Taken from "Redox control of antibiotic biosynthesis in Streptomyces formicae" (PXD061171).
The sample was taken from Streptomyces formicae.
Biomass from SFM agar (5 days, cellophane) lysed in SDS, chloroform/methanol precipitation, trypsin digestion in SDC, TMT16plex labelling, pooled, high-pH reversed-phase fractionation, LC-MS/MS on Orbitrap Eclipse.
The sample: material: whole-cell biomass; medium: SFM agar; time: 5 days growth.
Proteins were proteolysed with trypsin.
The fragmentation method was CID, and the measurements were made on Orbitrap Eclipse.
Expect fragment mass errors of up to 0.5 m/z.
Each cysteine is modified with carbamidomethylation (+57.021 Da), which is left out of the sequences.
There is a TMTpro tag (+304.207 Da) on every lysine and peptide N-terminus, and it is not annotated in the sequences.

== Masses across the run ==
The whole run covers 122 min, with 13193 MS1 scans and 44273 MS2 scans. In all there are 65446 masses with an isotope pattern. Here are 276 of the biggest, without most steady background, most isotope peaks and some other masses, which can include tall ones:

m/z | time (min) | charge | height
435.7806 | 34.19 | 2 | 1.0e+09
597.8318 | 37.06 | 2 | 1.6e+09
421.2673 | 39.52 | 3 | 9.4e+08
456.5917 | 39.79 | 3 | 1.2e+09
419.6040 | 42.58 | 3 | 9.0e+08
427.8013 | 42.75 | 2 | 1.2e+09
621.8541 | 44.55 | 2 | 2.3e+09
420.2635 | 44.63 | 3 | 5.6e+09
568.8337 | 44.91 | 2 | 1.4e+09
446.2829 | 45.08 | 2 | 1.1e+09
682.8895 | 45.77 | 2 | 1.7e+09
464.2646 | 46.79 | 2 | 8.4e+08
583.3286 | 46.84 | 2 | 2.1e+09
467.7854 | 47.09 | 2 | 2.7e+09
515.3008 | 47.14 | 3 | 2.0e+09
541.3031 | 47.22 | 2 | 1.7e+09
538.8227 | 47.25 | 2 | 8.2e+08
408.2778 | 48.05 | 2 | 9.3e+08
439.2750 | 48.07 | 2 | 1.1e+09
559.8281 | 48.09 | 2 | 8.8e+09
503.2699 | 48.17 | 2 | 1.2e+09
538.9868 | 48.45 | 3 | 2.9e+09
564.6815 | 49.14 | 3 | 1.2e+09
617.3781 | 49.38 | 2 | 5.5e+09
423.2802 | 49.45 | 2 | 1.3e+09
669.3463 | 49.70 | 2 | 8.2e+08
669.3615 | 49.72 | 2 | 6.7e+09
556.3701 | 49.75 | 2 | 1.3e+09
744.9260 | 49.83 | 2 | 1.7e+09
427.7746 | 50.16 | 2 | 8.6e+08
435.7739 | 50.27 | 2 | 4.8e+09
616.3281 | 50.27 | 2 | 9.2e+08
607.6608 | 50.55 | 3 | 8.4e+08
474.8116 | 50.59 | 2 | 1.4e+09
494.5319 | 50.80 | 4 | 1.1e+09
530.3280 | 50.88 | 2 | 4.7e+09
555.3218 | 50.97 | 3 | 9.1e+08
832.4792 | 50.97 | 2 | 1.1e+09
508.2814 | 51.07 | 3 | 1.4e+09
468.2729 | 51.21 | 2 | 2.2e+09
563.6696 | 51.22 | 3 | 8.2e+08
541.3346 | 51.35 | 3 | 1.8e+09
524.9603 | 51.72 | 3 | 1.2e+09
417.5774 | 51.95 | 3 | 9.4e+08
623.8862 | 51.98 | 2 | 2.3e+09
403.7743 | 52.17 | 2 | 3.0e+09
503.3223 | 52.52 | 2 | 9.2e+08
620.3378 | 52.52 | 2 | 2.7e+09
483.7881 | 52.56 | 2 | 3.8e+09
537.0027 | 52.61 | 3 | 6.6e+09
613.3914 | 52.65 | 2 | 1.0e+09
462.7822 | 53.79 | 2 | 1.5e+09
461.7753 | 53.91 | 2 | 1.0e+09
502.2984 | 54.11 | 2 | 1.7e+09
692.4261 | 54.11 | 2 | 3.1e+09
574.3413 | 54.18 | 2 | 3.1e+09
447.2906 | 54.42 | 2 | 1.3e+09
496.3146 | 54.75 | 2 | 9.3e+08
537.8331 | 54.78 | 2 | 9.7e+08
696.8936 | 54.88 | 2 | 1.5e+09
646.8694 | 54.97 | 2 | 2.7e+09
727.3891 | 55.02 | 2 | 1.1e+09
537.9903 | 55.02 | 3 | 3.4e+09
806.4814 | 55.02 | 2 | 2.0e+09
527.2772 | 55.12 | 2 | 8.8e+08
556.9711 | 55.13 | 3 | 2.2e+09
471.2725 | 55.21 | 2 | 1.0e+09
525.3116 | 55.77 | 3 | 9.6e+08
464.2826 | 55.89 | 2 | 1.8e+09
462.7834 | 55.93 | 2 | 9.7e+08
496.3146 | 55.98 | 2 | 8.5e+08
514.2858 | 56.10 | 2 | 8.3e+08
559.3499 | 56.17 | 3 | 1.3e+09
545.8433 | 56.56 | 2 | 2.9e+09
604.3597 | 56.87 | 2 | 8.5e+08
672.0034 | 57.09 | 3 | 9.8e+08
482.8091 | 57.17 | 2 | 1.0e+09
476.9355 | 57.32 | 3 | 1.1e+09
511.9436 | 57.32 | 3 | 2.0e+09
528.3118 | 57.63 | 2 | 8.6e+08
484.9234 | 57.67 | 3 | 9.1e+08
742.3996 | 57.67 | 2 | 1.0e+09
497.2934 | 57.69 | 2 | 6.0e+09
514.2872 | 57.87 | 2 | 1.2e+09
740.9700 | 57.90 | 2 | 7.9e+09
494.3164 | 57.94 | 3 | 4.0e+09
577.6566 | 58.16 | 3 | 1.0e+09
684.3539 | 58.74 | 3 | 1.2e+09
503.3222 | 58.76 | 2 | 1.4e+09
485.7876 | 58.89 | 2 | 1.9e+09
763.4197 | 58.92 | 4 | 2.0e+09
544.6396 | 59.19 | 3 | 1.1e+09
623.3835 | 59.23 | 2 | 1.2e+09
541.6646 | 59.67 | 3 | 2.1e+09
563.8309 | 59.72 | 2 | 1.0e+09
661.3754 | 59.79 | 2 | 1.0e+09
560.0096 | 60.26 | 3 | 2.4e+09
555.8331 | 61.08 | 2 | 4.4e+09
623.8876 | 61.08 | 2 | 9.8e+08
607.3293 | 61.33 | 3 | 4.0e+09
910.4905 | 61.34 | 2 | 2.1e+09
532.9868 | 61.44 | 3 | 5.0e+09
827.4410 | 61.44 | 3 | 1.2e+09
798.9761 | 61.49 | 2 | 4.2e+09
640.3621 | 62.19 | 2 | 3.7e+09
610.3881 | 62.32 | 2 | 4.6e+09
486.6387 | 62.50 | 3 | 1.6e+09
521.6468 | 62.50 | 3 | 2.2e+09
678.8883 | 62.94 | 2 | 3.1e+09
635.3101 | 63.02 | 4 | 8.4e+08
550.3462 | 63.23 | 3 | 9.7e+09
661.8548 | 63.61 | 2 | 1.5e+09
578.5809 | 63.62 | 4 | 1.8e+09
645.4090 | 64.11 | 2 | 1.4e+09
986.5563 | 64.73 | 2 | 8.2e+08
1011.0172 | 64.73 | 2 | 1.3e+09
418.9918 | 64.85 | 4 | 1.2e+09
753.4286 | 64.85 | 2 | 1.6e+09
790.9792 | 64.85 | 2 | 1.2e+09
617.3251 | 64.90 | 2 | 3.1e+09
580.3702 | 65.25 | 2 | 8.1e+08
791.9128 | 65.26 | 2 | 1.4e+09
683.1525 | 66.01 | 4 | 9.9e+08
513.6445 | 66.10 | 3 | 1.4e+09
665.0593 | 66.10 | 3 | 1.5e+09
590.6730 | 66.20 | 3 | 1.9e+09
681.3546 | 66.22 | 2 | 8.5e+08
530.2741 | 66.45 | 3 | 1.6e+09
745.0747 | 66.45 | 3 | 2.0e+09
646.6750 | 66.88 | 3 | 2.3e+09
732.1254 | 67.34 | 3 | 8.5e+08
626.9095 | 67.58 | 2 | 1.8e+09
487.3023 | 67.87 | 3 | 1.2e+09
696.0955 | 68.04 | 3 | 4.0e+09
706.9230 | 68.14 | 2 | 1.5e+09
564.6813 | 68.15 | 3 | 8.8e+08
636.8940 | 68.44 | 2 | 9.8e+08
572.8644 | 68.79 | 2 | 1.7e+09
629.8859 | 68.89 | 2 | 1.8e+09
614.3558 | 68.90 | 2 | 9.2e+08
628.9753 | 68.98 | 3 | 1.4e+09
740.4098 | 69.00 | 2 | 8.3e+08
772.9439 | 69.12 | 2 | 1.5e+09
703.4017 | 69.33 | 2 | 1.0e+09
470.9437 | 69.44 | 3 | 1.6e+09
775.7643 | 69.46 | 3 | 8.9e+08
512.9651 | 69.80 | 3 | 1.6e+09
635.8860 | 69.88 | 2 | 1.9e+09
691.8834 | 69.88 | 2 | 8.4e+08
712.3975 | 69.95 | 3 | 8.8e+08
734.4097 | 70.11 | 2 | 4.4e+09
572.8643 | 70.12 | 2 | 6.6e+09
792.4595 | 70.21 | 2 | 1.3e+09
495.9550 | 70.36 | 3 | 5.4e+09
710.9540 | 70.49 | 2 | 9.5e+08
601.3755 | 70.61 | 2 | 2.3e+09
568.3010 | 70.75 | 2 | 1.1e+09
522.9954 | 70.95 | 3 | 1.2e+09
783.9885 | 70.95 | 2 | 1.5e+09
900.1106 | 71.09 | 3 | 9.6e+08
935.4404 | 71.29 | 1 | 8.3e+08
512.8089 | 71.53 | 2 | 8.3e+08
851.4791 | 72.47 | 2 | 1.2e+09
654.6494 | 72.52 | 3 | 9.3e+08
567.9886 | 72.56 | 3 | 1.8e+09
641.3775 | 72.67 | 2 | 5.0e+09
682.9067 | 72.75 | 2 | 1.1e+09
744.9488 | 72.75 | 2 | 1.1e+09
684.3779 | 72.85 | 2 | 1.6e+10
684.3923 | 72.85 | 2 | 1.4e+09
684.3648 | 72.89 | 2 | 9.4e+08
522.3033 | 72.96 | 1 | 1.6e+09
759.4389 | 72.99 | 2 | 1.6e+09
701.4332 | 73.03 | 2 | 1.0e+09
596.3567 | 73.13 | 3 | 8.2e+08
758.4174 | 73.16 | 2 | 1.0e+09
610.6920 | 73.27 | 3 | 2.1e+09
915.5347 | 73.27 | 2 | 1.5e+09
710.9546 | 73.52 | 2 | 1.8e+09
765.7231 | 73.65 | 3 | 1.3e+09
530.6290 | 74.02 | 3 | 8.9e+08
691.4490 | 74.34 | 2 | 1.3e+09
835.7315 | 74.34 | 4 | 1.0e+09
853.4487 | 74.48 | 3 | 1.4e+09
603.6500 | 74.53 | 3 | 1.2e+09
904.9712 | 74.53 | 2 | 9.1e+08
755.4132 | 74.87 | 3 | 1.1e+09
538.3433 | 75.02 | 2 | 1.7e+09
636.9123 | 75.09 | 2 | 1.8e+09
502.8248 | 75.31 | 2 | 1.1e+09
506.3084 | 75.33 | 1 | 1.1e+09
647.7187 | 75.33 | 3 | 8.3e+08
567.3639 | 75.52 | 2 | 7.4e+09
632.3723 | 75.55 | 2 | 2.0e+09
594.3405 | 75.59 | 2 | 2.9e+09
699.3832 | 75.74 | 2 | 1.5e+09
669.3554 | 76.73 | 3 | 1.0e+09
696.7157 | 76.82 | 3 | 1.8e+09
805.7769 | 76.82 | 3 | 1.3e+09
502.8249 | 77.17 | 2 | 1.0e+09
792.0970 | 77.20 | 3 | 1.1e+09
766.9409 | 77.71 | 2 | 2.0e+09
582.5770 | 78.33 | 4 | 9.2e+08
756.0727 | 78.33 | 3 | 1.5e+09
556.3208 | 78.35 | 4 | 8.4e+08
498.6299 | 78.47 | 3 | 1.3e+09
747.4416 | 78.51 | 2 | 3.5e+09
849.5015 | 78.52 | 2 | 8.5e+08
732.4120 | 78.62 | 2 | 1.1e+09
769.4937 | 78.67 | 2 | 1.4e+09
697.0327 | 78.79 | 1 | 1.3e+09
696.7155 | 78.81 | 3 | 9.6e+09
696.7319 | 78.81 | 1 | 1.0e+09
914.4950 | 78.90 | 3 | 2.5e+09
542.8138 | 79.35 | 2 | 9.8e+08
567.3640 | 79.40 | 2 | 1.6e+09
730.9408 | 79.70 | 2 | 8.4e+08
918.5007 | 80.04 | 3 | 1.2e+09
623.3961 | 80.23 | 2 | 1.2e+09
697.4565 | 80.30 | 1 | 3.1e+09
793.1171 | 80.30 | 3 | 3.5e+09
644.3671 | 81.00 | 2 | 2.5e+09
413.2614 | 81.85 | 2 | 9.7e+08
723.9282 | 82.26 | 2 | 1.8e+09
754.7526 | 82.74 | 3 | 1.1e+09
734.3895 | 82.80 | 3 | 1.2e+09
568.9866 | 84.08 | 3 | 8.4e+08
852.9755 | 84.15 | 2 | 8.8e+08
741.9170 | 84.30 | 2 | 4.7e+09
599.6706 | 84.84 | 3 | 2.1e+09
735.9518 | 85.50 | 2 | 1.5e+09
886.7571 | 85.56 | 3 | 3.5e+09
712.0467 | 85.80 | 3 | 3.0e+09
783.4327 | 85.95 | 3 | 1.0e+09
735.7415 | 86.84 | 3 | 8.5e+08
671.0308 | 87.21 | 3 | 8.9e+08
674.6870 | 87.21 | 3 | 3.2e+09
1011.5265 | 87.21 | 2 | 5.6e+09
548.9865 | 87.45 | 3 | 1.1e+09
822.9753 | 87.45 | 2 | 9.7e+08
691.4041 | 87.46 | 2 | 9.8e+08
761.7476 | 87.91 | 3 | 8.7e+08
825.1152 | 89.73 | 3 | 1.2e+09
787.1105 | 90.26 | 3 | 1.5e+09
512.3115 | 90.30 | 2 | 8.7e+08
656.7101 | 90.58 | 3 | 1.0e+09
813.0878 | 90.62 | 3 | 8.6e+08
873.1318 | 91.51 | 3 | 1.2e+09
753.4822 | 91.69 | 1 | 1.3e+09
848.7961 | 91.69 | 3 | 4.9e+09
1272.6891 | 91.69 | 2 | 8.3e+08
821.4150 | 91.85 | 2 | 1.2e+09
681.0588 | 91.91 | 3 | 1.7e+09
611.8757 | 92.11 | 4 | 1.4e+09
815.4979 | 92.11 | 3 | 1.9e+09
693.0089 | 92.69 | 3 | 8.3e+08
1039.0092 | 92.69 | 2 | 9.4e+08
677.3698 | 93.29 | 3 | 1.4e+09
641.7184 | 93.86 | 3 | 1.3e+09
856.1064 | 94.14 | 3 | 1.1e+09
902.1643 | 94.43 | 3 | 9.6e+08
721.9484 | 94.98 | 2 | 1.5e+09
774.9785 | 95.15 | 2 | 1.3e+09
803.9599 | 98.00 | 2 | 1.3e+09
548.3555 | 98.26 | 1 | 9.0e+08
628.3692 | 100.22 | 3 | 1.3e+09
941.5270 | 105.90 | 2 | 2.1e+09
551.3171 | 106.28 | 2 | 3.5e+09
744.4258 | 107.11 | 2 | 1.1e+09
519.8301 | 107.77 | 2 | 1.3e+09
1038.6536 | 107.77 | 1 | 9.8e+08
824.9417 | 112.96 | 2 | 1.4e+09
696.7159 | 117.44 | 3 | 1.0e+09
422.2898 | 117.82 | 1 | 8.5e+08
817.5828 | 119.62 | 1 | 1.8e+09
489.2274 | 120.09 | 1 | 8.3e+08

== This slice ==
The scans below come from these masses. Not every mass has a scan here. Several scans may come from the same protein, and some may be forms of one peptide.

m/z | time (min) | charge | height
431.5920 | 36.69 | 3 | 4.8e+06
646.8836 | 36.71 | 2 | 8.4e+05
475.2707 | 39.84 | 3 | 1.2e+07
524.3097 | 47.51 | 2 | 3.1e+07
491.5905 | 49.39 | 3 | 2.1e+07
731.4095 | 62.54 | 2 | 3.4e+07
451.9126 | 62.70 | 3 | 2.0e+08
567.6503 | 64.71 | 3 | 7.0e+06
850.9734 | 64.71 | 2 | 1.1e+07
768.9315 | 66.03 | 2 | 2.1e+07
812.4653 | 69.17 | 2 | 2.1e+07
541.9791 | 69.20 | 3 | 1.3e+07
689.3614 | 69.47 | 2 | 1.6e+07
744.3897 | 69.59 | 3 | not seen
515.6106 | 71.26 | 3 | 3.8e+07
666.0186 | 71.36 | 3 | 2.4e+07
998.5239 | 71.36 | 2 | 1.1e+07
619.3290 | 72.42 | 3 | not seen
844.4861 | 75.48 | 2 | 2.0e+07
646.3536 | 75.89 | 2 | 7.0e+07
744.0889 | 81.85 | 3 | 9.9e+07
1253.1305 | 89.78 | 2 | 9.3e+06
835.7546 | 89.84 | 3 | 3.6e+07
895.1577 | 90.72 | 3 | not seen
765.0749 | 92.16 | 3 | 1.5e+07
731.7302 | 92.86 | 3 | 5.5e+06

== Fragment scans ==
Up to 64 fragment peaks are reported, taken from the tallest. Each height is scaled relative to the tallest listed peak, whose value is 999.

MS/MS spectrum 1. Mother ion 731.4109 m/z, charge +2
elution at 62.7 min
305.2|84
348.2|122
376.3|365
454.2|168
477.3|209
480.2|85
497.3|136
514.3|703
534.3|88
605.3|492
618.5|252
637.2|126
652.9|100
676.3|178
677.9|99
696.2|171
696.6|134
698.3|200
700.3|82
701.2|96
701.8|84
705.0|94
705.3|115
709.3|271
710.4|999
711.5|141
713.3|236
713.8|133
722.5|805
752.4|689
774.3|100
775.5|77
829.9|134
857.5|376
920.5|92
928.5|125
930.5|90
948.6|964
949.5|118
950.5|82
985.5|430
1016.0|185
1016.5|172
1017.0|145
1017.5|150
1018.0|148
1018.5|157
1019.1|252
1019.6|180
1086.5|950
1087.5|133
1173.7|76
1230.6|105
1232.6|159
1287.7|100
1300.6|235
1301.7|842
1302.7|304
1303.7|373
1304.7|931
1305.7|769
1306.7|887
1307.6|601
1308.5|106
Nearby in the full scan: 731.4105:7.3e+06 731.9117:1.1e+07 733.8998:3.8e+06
ID: ATGAFPVPGAGGR
Certainty: secure
Source protein: Putative metal-dependent phosphoesterases (PHP family) (KY5_5268, A0A291QFJ5)
Identified fragments:
348.2	a1
376.3	b1
477.3	b2
497.3	y6-NH3
514.3	y6
534.3	b3
605.3	b4
710.4	y8
711.5	y8 isotope
722.5	precursor-H2O++
752.4	b5
857.5	y9
928.5	y10
930.5	b7-H2O
948.6	b7
949.5	b7 isotope
985.5	y11
1086.5	y12
1087.5	y12 isotope
1173.7	b10
1230.6	b11
1287.7	b12

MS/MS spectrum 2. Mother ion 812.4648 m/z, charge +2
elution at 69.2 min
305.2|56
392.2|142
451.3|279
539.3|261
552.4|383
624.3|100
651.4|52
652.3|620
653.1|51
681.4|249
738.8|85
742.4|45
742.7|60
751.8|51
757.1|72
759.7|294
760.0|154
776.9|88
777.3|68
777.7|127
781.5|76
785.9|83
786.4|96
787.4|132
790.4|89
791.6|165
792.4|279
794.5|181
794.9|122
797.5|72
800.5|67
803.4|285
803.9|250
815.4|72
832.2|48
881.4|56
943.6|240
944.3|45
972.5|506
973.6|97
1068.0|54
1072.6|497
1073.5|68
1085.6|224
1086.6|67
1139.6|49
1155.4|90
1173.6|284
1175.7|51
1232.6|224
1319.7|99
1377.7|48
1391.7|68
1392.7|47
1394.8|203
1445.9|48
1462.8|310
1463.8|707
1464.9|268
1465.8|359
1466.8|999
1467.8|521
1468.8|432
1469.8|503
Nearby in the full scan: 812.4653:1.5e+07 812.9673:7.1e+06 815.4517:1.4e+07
ID: SFLYQETK
Certainty: secure
Source protein: Fumarate hydratase class I (J4032_05645, A0ABY3WFX1)
Identified fragments:
392.2	b1
451.3	y1
539.3	b2
552.4	y2
624.3	a3
652.3	b3
653.1	b3 isotope
681.4	y3
787.4	a4
792.4	y4-NH3
797.5	b4-H2O
803.4	precursor-H2O++
815.4	b4
943.6	b5
972.5	y5
973.6	y5 isotope
1072.6	b6
1073.5	b6 isotope
1085.6	y6
1086.6	y6 isotope
1173.6	b7
1232.6	y7

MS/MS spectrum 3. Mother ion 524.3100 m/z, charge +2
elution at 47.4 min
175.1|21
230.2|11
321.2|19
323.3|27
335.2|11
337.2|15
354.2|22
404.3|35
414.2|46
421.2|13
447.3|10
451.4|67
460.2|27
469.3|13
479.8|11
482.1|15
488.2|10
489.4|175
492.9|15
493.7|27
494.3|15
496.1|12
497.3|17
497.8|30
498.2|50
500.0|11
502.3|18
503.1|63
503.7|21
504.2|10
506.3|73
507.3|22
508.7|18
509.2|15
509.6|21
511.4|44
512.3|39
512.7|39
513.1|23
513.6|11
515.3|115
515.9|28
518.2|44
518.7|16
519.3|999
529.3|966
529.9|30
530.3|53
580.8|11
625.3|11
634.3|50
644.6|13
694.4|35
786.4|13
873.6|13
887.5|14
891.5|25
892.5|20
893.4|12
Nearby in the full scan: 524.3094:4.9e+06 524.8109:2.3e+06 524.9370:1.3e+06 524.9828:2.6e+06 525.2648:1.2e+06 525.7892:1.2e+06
ID: VDPGLSR
Certainty: probable
Source protein: Dienelactone hydrolase family protein (KY5_6359, A0A291QIM3)
Identified fragments:
175.1	y1
404.3	b1
414.2	y4-H2O
511.4	y5-H2O
515.3	precursor-H2O++
519.3	b2
529.3	y5

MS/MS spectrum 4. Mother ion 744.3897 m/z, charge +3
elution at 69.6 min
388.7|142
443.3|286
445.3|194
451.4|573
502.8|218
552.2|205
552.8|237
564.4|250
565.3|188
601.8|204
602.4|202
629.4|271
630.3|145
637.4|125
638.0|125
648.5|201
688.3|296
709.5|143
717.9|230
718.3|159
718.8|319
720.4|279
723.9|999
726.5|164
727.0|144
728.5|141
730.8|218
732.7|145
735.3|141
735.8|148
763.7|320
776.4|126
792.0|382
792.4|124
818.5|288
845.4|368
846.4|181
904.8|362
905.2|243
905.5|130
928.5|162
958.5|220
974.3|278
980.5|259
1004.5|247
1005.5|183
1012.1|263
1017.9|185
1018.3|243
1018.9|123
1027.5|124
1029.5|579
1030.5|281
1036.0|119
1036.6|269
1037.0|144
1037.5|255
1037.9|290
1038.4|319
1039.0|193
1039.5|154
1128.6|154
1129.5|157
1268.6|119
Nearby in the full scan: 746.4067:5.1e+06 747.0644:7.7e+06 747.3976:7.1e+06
ID: NASAAGLDVVALTDHDTTR
Certainty: secure
Source protein: Putative metal-dependent phosphoesterases (PHP family) (KY5_5268, A0A291QFJ5)
Identified fragments:
601.8	b10++
629.4	y5
630.3	y5 isotope
637.4	b11++
648.5	b4
728.5	y13++
776.4	b6
792.4	y15++
845.4	y7
846.4	y7 isotope
958.5	y8
1004.5	b8
1005.5	b8 isotope
1029.5	y9
1030.5	y9 isotope
1128.6	y10

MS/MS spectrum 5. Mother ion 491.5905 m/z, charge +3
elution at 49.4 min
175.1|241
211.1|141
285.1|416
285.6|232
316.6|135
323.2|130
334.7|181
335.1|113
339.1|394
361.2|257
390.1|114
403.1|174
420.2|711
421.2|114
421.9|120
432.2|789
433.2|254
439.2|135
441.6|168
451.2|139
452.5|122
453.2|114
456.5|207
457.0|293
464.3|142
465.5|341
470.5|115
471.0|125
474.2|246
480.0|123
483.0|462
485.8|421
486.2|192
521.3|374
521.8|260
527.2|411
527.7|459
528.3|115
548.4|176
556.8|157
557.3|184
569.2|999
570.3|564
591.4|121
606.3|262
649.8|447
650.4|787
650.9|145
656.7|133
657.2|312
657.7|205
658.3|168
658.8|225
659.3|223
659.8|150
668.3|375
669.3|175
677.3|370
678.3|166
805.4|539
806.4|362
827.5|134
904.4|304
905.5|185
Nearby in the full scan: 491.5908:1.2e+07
ID: DWAQVHAADR
Certainty: secure
Source protein: Octaprenyl-diphosphate synthase (KY5_5380, A0A291QFR2)
Identified fragments:
175.1	y1
285.1	y5++
334.7	y6++
361.2	y3
420.2	b1
421.2	b1 isotope
432.2	y4
433.2	y4 isotope
453.2	b5++
485.8	precursor-H2O+++
521.3	b6++
527.7	y9++
557.3	b7++
569.2	y5
606.3	b2
649.8	b9++
659.3	b3-H2O
668.3	y6
669.3	y6 isotope
677.3	b3
678.3	b3 isotope
805.4	b4
806.4	b4 isotope
904.4	b5
905.5	b5 isotope

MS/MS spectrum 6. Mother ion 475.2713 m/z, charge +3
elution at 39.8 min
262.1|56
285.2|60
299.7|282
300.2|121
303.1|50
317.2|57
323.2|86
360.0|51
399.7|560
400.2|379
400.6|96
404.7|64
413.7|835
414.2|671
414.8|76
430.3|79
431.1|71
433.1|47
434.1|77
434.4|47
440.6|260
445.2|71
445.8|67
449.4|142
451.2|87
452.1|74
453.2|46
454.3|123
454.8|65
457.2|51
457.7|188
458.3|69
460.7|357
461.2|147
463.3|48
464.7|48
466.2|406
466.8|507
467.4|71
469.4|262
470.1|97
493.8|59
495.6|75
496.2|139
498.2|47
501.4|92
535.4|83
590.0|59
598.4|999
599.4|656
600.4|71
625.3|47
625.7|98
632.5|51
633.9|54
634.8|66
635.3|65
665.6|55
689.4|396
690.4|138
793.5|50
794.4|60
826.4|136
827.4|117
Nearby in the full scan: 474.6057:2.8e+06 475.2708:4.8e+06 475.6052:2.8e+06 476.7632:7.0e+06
ID: ETPGHPALAAR
Certainty: secure
Source protein: Dienelactone hydrolase family protein (KY5_6359, A0A291QIM3)
Identified fragments:
299.7	y6++
317.2	y3
413.7	b5++
430.3	y4
434.1	b1
445.2	y9++
469.4	precursor-H2O+++
496.2	y10++
501.4	y5
535.4	b2
590.0	b9++
598.4	y6
625.7	b10++
689.4	b4
690.4	b4 isotope
826.4	b5

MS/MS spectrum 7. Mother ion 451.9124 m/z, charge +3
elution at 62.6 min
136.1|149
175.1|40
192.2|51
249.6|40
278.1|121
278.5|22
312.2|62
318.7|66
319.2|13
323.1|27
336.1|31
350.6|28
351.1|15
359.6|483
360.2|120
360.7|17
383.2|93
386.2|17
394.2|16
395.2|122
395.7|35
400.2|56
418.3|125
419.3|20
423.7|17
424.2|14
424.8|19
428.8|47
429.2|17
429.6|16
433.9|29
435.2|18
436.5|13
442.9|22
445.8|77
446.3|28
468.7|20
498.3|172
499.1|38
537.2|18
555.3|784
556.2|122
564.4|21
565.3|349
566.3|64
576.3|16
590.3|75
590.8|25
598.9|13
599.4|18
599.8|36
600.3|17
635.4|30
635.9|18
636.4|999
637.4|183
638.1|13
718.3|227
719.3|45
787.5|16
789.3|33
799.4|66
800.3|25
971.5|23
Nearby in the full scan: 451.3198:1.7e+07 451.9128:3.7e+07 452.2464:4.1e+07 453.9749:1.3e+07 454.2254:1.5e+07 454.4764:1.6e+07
ID: LFAYGDAHR
Certainty: secure
Source protein: Catalase (KY5_5332, A0A291QEX1)
Identified fragments:
136.1	imm Y
175.1	y1
192.2	y3++
249.6	y4++
278.1	y5++
312.2	y2
359.6	y6++
383.2	y3
395.2	y7++
400.2	b4++
418.3	b1
419.3	b1 isotope
428.8	b5++
498.3	y4
499.1	y4 isotope
555.3	y5
556.2	y5 isotope
565.3	b2
566.3	b2 isotope
590.3	b8++
636.4	b3
637.4	b3 isotope
718.3	y6
719.3	y6 isotope
789.3	y7
799.4	b4
800.3	b4 isotope
971.5	b6

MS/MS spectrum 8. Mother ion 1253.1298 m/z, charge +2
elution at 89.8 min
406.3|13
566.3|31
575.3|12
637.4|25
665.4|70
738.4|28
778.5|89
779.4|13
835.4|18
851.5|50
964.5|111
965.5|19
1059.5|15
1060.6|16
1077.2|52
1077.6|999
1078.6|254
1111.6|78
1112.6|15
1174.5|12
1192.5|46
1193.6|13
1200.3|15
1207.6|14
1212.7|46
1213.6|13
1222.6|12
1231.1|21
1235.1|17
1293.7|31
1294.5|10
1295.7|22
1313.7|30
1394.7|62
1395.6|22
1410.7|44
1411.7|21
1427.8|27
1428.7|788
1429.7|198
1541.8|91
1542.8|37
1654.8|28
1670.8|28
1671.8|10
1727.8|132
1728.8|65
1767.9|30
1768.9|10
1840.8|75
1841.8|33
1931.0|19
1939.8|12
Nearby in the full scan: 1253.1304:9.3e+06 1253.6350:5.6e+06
ID: TCVLGEFTTDPEIYGEITR
Certainty: secure
Source protein: Putative metal-dependent phosphoesterases (PHP family) (KY5_5268, A0A291QFJ5)
Identified fragments:
406.3	b1
566.3	b2
575.3	y5
637.4	a3
665.4	b3
738.4	y6
778.5	b4
779.4	b4 isotope
851.5	y7
964.5	b6
965.5	b6 isotope
1059.5	y9-H2O
1077.6	y9
1078.6	y9 isotope
1111.6	b7
1112.6	b7 isotope
1192.5	y10
1193.6	y10 isotope
1212.7	b8
1213.6	b8 isotope
1293.7	y11
1294.5	y11 isotope
1295.7	b9-H2O
1313.7	b9
1394.7	y12
1395.6	y12 isotope
1410.7	b10-H2O
1428.7	b10
1429.7	b10 isotope
1541.8	y13
1542.8	y13 isotope
1654.8	b12
1670.8	y14
1671.8	y14 isotope
1727.8	y15
1728.8	y15 isotope
1767.9	b13
1768.9	b13 isotope
1840.8	y16
1841.8	y16 isotope
1931.0	b14

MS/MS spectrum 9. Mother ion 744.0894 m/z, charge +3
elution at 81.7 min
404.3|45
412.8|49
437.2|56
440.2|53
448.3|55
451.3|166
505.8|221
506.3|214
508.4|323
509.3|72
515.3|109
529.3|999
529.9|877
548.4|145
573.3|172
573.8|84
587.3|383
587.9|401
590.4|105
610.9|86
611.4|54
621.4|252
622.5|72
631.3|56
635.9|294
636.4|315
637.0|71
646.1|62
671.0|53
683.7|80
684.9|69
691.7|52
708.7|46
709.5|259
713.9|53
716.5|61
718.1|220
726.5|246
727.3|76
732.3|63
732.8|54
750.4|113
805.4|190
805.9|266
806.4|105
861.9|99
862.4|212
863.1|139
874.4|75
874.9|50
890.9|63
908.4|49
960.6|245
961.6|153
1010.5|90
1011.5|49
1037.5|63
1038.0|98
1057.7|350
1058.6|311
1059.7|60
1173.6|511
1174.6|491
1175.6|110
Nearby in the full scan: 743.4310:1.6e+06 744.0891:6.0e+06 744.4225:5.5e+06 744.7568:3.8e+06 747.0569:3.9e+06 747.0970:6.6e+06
ID: VWPHADYPPIEIGK
Certainty: secure
Source protein: Catalase (KY5_5332, A0A291QEX1)
Identified fragments:
404.3	b1
412.8	b4++
448.3	b5++
451.3	y1
505.8	b6++
508.4	y2
509.3	y2 isotope
529.3	y7++
587.3	b7++
590.4	b2
610.9	y8++
621.4	y3
622.5	y3 isotope
635.9	b8++
750.4	y4
805.9	b11++
862.4	b12++
960.6	y6
961.6	y6 isotope
1010.5	b6
1011.5	b6 isotope
1057.7	y7
1173.6	b7

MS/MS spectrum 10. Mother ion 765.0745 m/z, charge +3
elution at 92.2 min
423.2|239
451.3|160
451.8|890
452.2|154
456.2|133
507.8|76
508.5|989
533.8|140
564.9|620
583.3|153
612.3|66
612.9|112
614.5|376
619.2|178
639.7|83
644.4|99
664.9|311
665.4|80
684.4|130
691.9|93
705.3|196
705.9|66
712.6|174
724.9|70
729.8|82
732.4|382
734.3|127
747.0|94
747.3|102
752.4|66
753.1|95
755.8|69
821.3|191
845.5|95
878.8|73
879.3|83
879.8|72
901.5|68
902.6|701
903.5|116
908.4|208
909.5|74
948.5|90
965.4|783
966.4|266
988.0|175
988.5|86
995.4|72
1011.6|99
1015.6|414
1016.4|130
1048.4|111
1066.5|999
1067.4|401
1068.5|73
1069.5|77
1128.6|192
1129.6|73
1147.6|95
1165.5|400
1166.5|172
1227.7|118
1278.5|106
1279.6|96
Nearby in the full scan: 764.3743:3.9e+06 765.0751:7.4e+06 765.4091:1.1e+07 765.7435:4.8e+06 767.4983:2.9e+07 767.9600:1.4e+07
ID: GLAADLGLLVTGSSDYHGSR
Certainty: secure
Source protein: Putative metal-dependent phosphoesterases (PHP family) (KY5_5268, A0A291QFJ5)
Identified fragments:
451.8	b7++
456.2	y4
508.5	b8++
533.8	y10++
564.9	b9++
583.3	y11++
614.5	b10++
619.2	y5
639.7	y12++
664.9	b11++
684.4	b12-H2O++
724.9	y14++
732.4	b5
734.3	y6
821.3	y7
845.5	b6
902.6	b7
903.5	b7 isotope
908.4	y8
909.5	y8 isotope
965.4	y9
966.4	y9 isotope
988.0	b17++
1015.6	b8
1066.5	y10
1067.4	y10 isotope
1128.6	b9
1129.6	b9 isotope
1165.5	y11
1166.5	y11 isotope
1227.7	b10
1278.5	y12
1279.6	y12 isotope

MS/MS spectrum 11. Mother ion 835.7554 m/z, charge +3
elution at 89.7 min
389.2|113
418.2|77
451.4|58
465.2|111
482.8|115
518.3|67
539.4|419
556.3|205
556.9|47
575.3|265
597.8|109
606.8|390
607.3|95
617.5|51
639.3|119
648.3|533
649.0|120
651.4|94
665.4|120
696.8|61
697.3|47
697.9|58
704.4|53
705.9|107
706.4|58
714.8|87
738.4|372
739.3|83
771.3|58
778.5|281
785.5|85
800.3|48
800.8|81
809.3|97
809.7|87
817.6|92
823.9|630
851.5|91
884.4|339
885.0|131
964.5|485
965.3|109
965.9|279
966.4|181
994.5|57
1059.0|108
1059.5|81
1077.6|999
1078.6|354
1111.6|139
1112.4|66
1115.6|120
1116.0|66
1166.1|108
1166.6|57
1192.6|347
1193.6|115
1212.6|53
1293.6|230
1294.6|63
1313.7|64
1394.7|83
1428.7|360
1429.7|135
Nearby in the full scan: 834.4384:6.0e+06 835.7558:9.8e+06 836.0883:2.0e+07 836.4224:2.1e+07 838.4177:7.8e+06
The same neutral mass as scan 8, at another charge and at about the same time. Recurring here: that scan's b10, y5, y6, y7, y9, y10, y11 and y12.
ID: TCVLGEFTTDPEIYGEITR
Certainty: secure
Source protein: Putative metal-dependent phosphoesterases (PHP family) (KY5_5268, A0A291QFJ5)
Identified fragments:
389.2	y3
418.2	b5++
482.8	b6++
518.3	y4
539.4	y9++
556.3	b7++
575.3	y5
606.8	b8++
648.3	b9-H2O++
665.4	b3
705.9	b10-H2O++
714.8	b10++
738.4	y6
739.3	y6 isotope
771.3	y13++
778.5	b4
851.5	y7
884.4	b13++
964.5	b6
965.3	b6 isotope
965.9	b14++
994.5	b15++
1059.0	b16++
1077.6	y9
1078.6	y9 isotope
1111.6	b7
1112.4	b7 isotope
1115.6	b17++
1166.1	b18++
1192.6	y10
1193.6	y10 isotope
1212.6	b8
1293.6	y11
1294.6	y11 isotope
1313.7	b9
1394.7	y12
1428.7	b10
1429.7	b10 isotope

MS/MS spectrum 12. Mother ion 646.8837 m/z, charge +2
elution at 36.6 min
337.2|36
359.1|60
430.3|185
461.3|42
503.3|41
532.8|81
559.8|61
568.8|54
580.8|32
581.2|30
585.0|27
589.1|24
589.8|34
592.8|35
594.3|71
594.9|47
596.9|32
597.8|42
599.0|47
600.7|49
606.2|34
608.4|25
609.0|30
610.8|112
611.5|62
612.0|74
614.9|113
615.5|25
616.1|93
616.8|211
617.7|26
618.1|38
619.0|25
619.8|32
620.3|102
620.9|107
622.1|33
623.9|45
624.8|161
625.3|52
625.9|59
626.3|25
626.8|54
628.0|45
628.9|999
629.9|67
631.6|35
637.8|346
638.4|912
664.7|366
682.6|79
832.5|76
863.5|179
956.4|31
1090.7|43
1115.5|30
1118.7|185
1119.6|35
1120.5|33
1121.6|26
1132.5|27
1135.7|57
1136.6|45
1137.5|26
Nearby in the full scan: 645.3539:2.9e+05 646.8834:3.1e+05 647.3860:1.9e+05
ID: RATTEAALR
Certainty: secure
Source protein: Transcriptional regulator, TetR family (KY5_0881c, A0A291Q2F0)
Identified fragments:
430.3	y4
461.3	b1
638.4	precursor-H2O++
832.5	y8
863.5	b5
1090.7	a8
1118.7	b8
1119.6	b8 isotope

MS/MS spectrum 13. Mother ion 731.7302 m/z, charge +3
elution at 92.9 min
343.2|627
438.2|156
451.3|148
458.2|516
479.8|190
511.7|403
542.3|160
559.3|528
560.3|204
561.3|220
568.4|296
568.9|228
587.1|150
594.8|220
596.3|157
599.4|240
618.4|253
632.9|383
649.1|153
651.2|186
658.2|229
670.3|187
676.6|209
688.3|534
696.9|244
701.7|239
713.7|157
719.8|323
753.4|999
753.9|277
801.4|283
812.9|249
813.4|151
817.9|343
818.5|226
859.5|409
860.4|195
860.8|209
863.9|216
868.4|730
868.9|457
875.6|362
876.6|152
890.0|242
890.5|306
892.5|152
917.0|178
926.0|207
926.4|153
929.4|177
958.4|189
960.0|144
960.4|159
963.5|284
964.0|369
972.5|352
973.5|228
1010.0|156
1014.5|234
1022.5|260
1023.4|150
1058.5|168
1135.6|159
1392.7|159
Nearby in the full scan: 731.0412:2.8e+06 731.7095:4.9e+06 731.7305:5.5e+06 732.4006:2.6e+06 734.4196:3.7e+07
ID: ITAEGVFLEQLETDPAR
Certainty: secure
Source protein: Fumarate hydratase class I (J4032_05645, A0ABY3WFX1)
Identified fragments:
343.2	y3
458.2	y4
559.3	y5
560.3	y5 isotope
568.4	b8++
632.9	b9++
670.3	y6-H2O
688.3	y6
696.9	b10++
753.4	b11++
801.4	y7
817.9	b12++
859.5	b13-H2O++
868.4	b13++
875.6	b6
876.6	b6 isotope
917.0	b14-H2O++
926.0	b14++
929.4	y8
1010.0	b16++
1022.5	b7
1023.4	b7 isotope
1058.5	y9
1135.6	b8
1392.7	b10

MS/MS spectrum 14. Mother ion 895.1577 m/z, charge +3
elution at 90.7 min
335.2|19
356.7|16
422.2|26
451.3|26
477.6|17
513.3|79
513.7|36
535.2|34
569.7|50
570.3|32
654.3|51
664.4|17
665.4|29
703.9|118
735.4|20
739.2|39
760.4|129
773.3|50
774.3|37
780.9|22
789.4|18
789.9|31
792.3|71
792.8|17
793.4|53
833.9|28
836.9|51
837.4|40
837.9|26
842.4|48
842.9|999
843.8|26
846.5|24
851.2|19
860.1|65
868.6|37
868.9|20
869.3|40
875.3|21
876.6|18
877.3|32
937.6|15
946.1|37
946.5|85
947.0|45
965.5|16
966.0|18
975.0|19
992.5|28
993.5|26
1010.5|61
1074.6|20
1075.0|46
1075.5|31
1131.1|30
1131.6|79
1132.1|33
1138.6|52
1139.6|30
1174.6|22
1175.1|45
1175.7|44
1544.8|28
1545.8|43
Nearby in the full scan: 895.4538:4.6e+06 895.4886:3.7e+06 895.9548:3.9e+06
ID: GHAAAIEALPAGLTLVTGAELSCR with an M+1 precursor
Certainty: secure
Source protein: Putative metal-dependent phosphoesterases (PHP family) (KY5_5268, A0A291QFJ5)
Identified fragments:
335.2	y2
422.2	y3
513.3	b8++
535.2	y4
570.3	b3
735.4	y6
739.2	b13++
792.3	y7
946.5	b17++
992.5	y9
1074.6	b20++
1131.1	b21++
1138.6	b9
1139.6	b9 isotope
1174.6	b22++
1544.8	y15

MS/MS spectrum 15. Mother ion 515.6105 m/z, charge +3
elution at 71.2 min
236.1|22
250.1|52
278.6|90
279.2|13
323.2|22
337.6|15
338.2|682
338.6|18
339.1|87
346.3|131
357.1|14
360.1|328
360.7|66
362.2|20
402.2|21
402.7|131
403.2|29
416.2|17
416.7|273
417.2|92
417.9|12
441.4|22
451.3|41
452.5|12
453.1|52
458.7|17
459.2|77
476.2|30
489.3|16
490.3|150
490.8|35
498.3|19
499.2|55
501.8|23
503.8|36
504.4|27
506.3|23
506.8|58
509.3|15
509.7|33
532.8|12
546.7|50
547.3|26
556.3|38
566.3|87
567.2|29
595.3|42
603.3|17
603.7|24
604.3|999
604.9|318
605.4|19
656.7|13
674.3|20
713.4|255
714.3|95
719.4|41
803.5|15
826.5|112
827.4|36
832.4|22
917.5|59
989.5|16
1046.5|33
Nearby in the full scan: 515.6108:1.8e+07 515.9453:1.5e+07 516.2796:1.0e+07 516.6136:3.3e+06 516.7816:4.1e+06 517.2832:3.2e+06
ID: GHGYIFLDYR
Certainty: secure
Source protein: Extracellular small neutral protease (KY5_3479, A0A291QAH0)
Identified fragments:
278.6	b3++
338.2	y2
360.1	b4++
362.2	b1
416.7	b5++
453.1	y3
490.3	b6++
499.2	b2
546.7	b7++
556.3	b3
566.3	y4
567.2	y4 isotope
604.3	b8++
713.4	y5
714.3	y5 isotope
719.4	b4
826.5	y6
827.4	y6 isotope
832.4	b5
989.5	y7
1046.5	y8

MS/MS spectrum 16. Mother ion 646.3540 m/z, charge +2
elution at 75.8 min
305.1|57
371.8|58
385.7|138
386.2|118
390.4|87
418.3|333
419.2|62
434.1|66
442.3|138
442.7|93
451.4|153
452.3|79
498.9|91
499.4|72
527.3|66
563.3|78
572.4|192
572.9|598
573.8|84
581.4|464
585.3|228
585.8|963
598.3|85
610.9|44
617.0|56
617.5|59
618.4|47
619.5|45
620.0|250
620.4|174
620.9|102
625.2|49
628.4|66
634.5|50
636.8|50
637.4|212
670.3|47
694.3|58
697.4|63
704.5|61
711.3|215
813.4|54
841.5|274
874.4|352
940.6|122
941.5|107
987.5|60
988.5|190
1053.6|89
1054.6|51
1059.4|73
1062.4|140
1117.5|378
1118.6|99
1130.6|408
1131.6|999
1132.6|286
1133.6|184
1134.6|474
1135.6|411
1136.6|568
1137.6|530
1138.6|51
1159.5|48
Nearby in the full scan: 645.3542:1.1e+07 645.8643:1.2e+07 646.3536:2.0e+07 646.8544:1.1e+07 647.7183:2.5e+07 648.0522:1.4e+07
ID: LYPYFER
Certainty: probable
Source protein: Amidohydrolase-related domain-containing protein (KY5_0296c, A0A291Q1F5)
Identified fragments:
390.4	a1
418.3	b1
419.2	b1 isotope
434.1	y3-NH3
451.4	y3
563.3	b2-H2O
581.4	b2
637.4	precursor-H2O++
694.3	y5-NH3
711.3	y5
841.5	b4
874.4	y6
988.5	b5
1117.5	b6
1118.6	b6 isotope

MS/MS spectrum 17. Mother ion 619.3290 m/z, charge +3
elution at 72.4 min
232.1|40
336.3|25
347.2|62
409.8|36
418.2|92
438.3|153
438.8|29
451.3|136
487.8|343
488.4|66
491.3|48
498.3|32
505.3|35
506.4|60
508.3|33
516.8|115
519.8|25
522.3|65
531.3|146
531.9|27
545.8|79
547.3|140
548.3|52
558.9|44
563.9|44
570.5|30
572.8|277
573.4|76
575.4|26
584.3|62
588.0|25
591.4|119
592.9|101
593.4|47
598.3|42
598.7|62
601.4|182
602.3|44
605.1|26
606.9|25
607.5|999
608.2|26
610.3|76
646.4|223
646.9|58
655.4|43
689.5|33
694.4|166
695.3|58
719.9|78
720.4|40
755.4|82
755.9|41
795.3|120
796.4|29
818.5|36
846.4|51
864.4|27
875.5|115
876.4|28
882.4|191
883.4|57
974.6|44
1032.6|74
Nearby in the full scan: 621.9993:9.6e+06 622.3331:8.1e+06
ID: LVTAEGVSTFEADGR
Certainty: secure
Source protein: Fumarate hydratase class I (J4032_05645, A0ABY3WFX1)
Identified fragments:
232.1	y2
347.2	y3
418.2	y4 or b1
438.3	b6++
487.8	b7++
491.3	y9++
519.8	y10++
531.3	b8++
547.3	y5
548.3	y5 isotope
572.8	b9-H2O++
584.3	y11++
646.4	b10-H2O++
655.4	b10++
689.5	b4
694.4	y6
695.3	y6 isotope
755.4	b12++
795.3	y7
796.4	y7 isotope
818.5	b5
875.5	b6
876.4	b6 isotope
882.4	y8
883.4	y8 isotope
974.6	b7

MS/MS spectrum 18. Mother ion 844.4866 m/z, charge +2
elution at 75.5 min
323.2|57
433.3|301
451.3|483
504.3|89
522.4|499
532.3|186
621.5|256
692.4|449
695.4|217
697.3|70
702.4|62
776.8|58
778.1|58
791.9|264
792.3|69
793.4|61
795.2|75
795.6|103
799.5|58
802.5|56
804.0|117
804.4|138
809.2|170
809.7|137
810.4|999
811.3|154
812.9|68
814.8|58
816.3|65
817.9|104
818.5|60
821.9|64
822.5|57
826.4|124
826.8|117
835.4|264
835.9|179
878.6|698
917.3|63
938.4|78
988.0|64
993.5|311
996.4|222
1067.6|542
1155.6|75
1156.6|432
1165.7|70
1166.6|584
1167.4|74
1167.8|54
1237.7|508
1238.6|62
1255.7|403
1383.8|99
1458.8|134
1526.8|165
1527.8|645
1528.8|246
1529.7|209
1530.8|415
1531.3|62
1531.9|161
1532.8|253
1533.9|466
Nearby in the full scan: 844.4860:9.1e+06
ID: QVYDWAVAK
Certainty: secure
Source protein: chitinase (KY5_0983, A0A291Q2N5)
Identified fragments:
433.3	b1
451.3	y1
504.3	a2 or y2-H2O
522.4	y2
532.3	b2
621.5	y3
692.4	y4
695.4	b3
792.3	b4-H2O
810.4	b4
811.3	b4 isotope
835.4	precursor-H2O++
878.6	y5
993.5	y6
996.4	b5
1067.6	b6
1156.6	y7
1166.6	b7
1167.4	b7 isotope
1237.7	b8
1238.6	b8 isotope
1255.7	y8

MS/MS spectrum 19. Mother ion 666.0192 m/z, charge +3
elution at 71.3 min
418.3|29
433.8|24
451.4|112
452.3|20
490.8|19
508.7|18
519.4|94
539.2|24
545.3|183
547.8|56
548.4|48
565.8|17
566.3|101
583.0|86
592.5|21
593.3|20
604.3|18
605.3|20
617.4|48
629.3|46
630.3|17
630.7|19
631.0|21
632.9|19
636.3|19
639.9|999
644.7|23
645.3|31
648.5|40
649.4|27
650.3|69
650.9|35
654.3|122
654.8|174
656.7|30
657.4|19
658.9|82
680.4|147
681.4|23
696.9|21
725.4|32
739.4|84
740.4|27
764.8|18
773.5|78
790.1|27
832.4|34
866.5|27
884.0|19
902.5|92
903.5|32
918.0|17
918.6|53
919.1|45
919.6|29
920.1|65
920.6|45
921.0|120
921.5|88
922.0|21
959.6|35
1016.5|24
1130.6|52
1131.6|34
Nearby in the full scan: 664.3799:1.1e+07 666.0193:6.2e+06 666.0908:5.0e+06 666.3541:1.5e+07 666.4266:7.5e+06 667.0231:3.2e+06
ID: ISYAYGGNWNDK
Certainty: secure
Source protein: Secreted protein (KY5_3471c, A0A291Q9W5)
Identified fragments:
418.3	b1
451.4	y1
452.3	y1 isotope
519.4	y6++
547.8	y7++
566.3	y2
629.3	y8++
658.9	b9++
680.4	y3
681.4	y3 isotope
739.4	b4
740.4	b4 isotope
773.5	b11++
790.1	y11++
866.5	y4
902.5	b5
903.5	b5 isotope
959.6	b6
1016.5	b7
1130.6	b8
1131.6	b8 isotope

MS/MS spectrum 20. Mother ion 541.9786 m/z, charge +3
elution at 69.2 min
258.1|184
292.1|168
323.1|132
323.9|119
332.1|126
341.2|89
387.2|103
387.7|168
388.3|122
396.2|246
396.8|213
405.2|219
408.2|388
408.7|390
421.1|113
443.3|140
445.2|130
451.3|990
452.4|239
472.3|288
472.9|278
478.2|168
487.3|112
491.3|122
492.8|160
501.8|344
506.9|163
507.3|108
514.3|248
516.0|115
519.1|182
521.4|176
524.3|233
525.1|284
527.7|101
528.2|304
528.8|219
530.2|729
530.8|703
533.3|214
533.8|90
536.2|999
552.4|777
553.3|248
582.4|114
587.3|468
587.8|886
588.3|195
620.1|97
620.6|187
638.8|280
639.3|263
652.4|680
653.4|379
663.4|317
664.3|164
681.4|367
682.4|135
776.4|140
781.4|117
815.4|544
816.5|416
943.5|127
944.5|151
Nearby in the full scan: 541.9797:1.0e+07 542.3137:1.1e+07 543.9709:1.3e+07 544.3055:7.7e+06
Same neutral mass as scan 2, at another charge and at about the same time. Shared peaks include that scan's b3, b4, b5, y1, y2 and y3.
ID: SFLYQETK
Certainty: secure
Source protein: Fumarate hydratase class I (J4032_05645, A0ABY3WFX1)
Identified fragments:
341.2	y3++
405.2	y4++
408.7	b4++
451.3	y1
452.4	y1 isotope
472.3	b5++
487.3	y5++
521.4	b2-H2O
536.2	precursor-H2O+++
552.4	y2
553.3	y2 isotope
587.8	b7++
652.4	b3
653.4	b3 isotope
681.4	y3
682.4	y3 isotope
815.4	b4
943.5	b5

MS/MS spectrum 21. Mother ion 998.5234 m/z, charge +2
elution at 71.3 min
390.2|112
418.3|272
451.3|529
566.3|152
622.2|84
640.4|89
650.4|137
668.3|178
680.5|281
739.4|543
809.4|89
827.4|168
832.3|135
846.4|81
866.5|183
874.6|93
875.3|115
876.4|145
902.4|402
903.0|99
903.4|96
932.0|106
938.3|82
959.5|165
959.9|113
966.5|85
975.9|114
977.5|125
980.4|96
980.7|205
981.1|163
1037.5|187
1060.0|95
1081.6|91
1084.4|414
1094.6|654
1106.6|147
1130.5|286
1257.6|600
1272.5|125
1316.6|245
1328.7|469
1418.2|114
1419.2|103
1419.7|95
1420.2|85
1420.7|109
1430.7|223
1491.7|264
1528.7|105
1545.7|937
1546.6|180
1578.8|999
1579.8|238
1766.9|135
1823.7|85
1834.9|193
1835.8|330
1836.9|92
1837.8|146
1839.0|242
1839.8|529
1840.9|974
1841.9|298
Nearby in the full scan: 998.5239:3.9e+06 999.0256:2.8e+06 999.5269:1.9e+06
The same neutral mass as scan 19, in a different charge state and at about the same time. Recurring here: scan 19's b4, b5, b6, b8, y1, y2, y3 and y4.
ID: ISYAYGGNWNDK
Certainty: secure
Source protein: Secreted protein (KY5_3471c, A0A291Q9W5)
Identified fragments:
390.2	a1
418.3	b1
451.3	y1
566.3	y2
640.4	a3
650.4	b3-H2O
668.3	b3
680.5	y3
739.4	b4
866.5	y4
902.4	b5
959.5	b6
980.4	y5
1037.5	y6
1094.6	y7
1130.5	b8
1257.6	y8
1316.6	b9
1328.7	y9
1430.7	b10
1491.7	y10
1528.7	b11-NH3
1545.7	b11
1546.6	b11 isotope
1578.8	y11
1579.8	y11 isotope

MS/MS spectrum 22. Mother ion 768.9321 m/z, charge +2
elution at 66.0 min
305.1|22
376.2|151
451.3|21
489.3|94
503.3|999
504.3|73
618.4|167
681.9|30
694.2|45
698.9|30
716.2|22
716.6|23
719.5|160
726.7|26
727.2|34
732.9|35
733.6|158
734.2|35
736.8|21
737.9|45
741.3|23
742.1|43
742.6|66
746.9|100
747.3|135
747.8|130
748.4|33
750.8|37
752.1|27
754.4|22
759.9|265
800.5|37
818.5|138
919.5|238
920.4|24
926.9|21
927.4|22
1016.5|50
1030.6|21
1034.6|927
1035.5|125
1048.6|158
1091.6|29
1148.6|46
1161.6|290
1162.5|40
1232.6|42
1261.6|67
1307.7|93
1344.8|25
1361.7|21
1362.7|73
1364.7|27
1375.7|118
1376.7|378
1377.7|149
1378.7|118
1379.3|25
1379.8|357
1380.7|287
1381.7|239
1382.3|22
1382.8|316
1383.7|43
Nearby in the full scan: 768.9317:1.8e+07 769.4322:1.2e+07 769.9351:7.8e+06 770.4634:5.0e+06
ID: ALETVTDGGLTR
Certainty: secure
Source protein: Putative serine/threonine protein kinase (KY5_4270c, A0A291QCI4)
Identified fragments:
376.2	b1
489.3	b2
503.3	y5
504.3	y5 isotope
618.4	b3 or y6
719.5	b4 or y7
759.9	precursor-H2O++
818.5	y8 or b5
919.5	y9 or b6
1016.5	b7-H2O
1030.6	y10-H2O
1034.6	b7
1035.5	b7 isotope
1048.6	y10
1091.6	b8
1148.6	b9
1161.6	y11
1162.5	y11 isotope
1261.6	b10
1344.8	b11-H2O
1362.7	b11

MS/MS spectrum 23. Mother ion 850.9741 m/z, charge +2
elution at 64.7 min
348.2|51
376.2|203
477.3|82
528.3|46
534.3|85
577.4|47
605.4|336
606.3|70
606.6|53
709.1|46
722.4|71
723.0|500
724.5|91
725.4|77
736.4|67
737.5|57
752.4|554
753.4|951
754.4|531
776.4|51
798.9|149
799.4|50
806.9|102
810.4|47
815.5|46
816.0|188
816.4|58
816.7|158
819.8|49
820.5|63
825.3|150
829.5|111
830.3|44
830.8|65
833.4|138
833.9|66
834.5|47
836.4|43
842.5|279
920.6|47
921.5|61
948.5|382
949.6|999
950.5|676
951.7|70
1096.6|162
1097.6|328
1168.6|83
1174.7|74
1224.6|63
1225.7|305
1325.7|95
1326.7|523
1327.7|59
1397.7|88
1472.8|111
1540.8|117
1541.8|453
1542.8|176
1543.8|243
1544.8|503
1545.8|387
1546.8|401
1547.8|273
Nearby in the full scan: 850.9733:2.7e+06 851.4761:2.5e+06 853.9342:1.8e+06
Relative to scan 1, this peptide measures about 239.13 Da heavier. Recurring here: scan 1's b1, b2, b3, b4, b5 and b7. Moved by the same mass: that scan's y6 to 753.4 (y9 here), y8 to 949.6 (y11 here), y9 to 1096.6 (y12 here), y11 to 1224.6 (y14 here), y12 to 1325.7 (y15 here).
ID: ATGAFPVPGAGGRPAA
Certainty: secure
Source protein: Putative metal-dependent phosphoesterases (PHP family) (KY5_5268, A0A291QFJ5)
Identified fragments:
348.2	a1
376.2	b1
477.3	b2
528.3	y6
534.3	b3
577.4	a4
605.4	b4
606.3	b4 isotope
722.4	b13++
724.5	a5
736.4	y9-NH3
752.4	b5
753.4	y9
754.4	y9 isotope
806.9	b15++
920.6	a7
948.5	b7
949.6	y11
950.5	y11 isotope
1096.6	y12
1224.6	y14
1325.7	y15
1540.8	b14

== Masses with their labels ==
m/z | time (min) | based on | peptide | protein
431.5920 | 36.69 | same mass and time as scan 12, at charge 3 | RATTEAALR | Transcriptional regulator, TetR family (A0A291Q2F0)
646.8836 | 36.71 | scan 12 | RATTEAALR | Transcriptional regulator, TetR family (A0A291Q2F0)
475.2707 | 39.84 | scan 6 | ETPGHPALAAR | Dienelactone hydrolase family protein (A0A291QIM3)
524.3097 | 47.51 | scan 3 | VDPGLSR | Dienelactone hydrolase family protein (A0A291QIM3)
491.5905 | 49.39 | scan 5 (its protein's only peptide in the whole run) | DWAQVHAADR | Octaprenyl-diphosphate synthase (A0A291QFR2) (rests on one peptide)
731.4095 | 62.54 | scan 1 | ATGAFPVPGAGGR | Putative metal-dependent phosphoesterases (PHP family) (A0A291QFJ5)
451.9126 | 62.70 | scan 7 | LFAYGDAHR | Catalase (A0A291QEX1)
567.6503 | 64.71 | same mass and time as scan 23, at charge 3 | ATGAFPVPGAGGRPAA | Putative metal-dependent phosphoesterases (PHP family) (A0A291QFJ5)
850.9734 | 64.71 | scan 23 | ATGAFPVPGAGGRPAA | Putative metal-dependent phosphoesterases (PHP family) (A0A291QFJ5)
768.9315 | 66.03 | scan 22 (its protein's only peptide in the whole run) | ALETVTDGGLTR | Putative serine/threonine protein kinase (A0A291QCI4) (rests on one peptide)
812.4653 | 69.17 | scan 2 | SFLYQETK | Fumarate hydratase class I (A0ABY3WFX1)
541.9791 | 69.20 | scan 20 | SFLYQETK | Fumarate hydratase class I (A0ABY3WFX1)
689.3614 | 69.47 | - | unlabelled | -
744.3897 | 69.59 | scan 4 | NASAAGLDVVALTDHDTTR | Putative metal-dependent phosphoesterases (PHP family) (A0A291QFJ5)
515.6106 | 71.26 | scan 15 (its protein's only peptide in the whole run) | GHGYIFLDYR | Extracellular small neutral protease (A0A291QAH0) (rests on one peptide)
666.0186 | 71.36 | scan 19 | ISYAYGGNWNDK | Secreted protein (A0A291Q9W5)
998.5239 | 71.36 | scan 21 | ISYAYGGNWNDK | Secreted protein (A0A291Q9W5)
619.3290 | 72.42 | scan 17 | LVTAEGVSTFEADGR | Fumarate hydratase class I (A0ABY3WFX1)
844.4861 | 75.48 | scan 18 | QVYDWAVAK | chitinase (A0A291Q2N5)
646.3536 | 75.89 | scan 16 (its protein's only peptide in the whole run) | LYPYFER | Amidohydrolase-related domain-containing protein (A0A291Q1F5) (rests on one peptide)
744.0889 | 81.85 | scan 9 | VWPHADYPPIEIGK | Catalase (A0A291QEX1)
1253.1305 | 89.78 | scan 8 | TCVLGEFTTDPEIYGEITR | Putative metal-dependent phosphoesterases (PHP family) (A0A291QFJ5)
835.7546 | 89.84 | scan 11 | TCVLGEFTTDPEIYGEITR | Putative metal-dependent phosphoesterases (PHP family) (A0A291QFJ5)
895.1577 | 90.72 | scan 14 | GHAAAIEALPAGLTLVTGAELSCR with an M+1 precursor | Putative metal-dependent phosphoesterases (PHP family) (A0A291QFJ5)
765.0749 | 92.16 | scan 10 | GLAADLGLLVTGSSDYHGSR | Putative metal-dependent phosphoesterases (PHP family) (A0A291QFJ5)
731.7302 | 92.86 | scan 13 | ITAEGVFLEQLETDPAR | Fumarate hydratase class I (A0ABY3WFX1)

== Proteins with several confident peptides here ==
- Scans 1, 4, 8, 10, 11, 14 and 23: 6 peptides of Putative metal-dependent phosphoesterases (PHP family) (KY5_5268, A0A291QFJ5). These scans cover residues 24-66, 232-251, 253-271 and 273-288 of its 288 residues.
- Scans 2, 13, 17 and 20: 3 peptides of Fumarate hydratase class I (J4032_05645, A0ABY3WFX1). These scans cover residues 24-38, 194-201 and 329-345 of its 559 residues.
- Scans 3 and 6: 2 peptides of Dienelactone hydrolase family protein (KY5_6359, A0A291QIM3). These scans cover residues 166-172 and 245-255 of its 272 residues.
- Scans 7 and 9: 2 peptides of Catalase (KY5_5332, A0A291QEX1). These scans cover residues 287-300 and 340-348 of its 489 residues.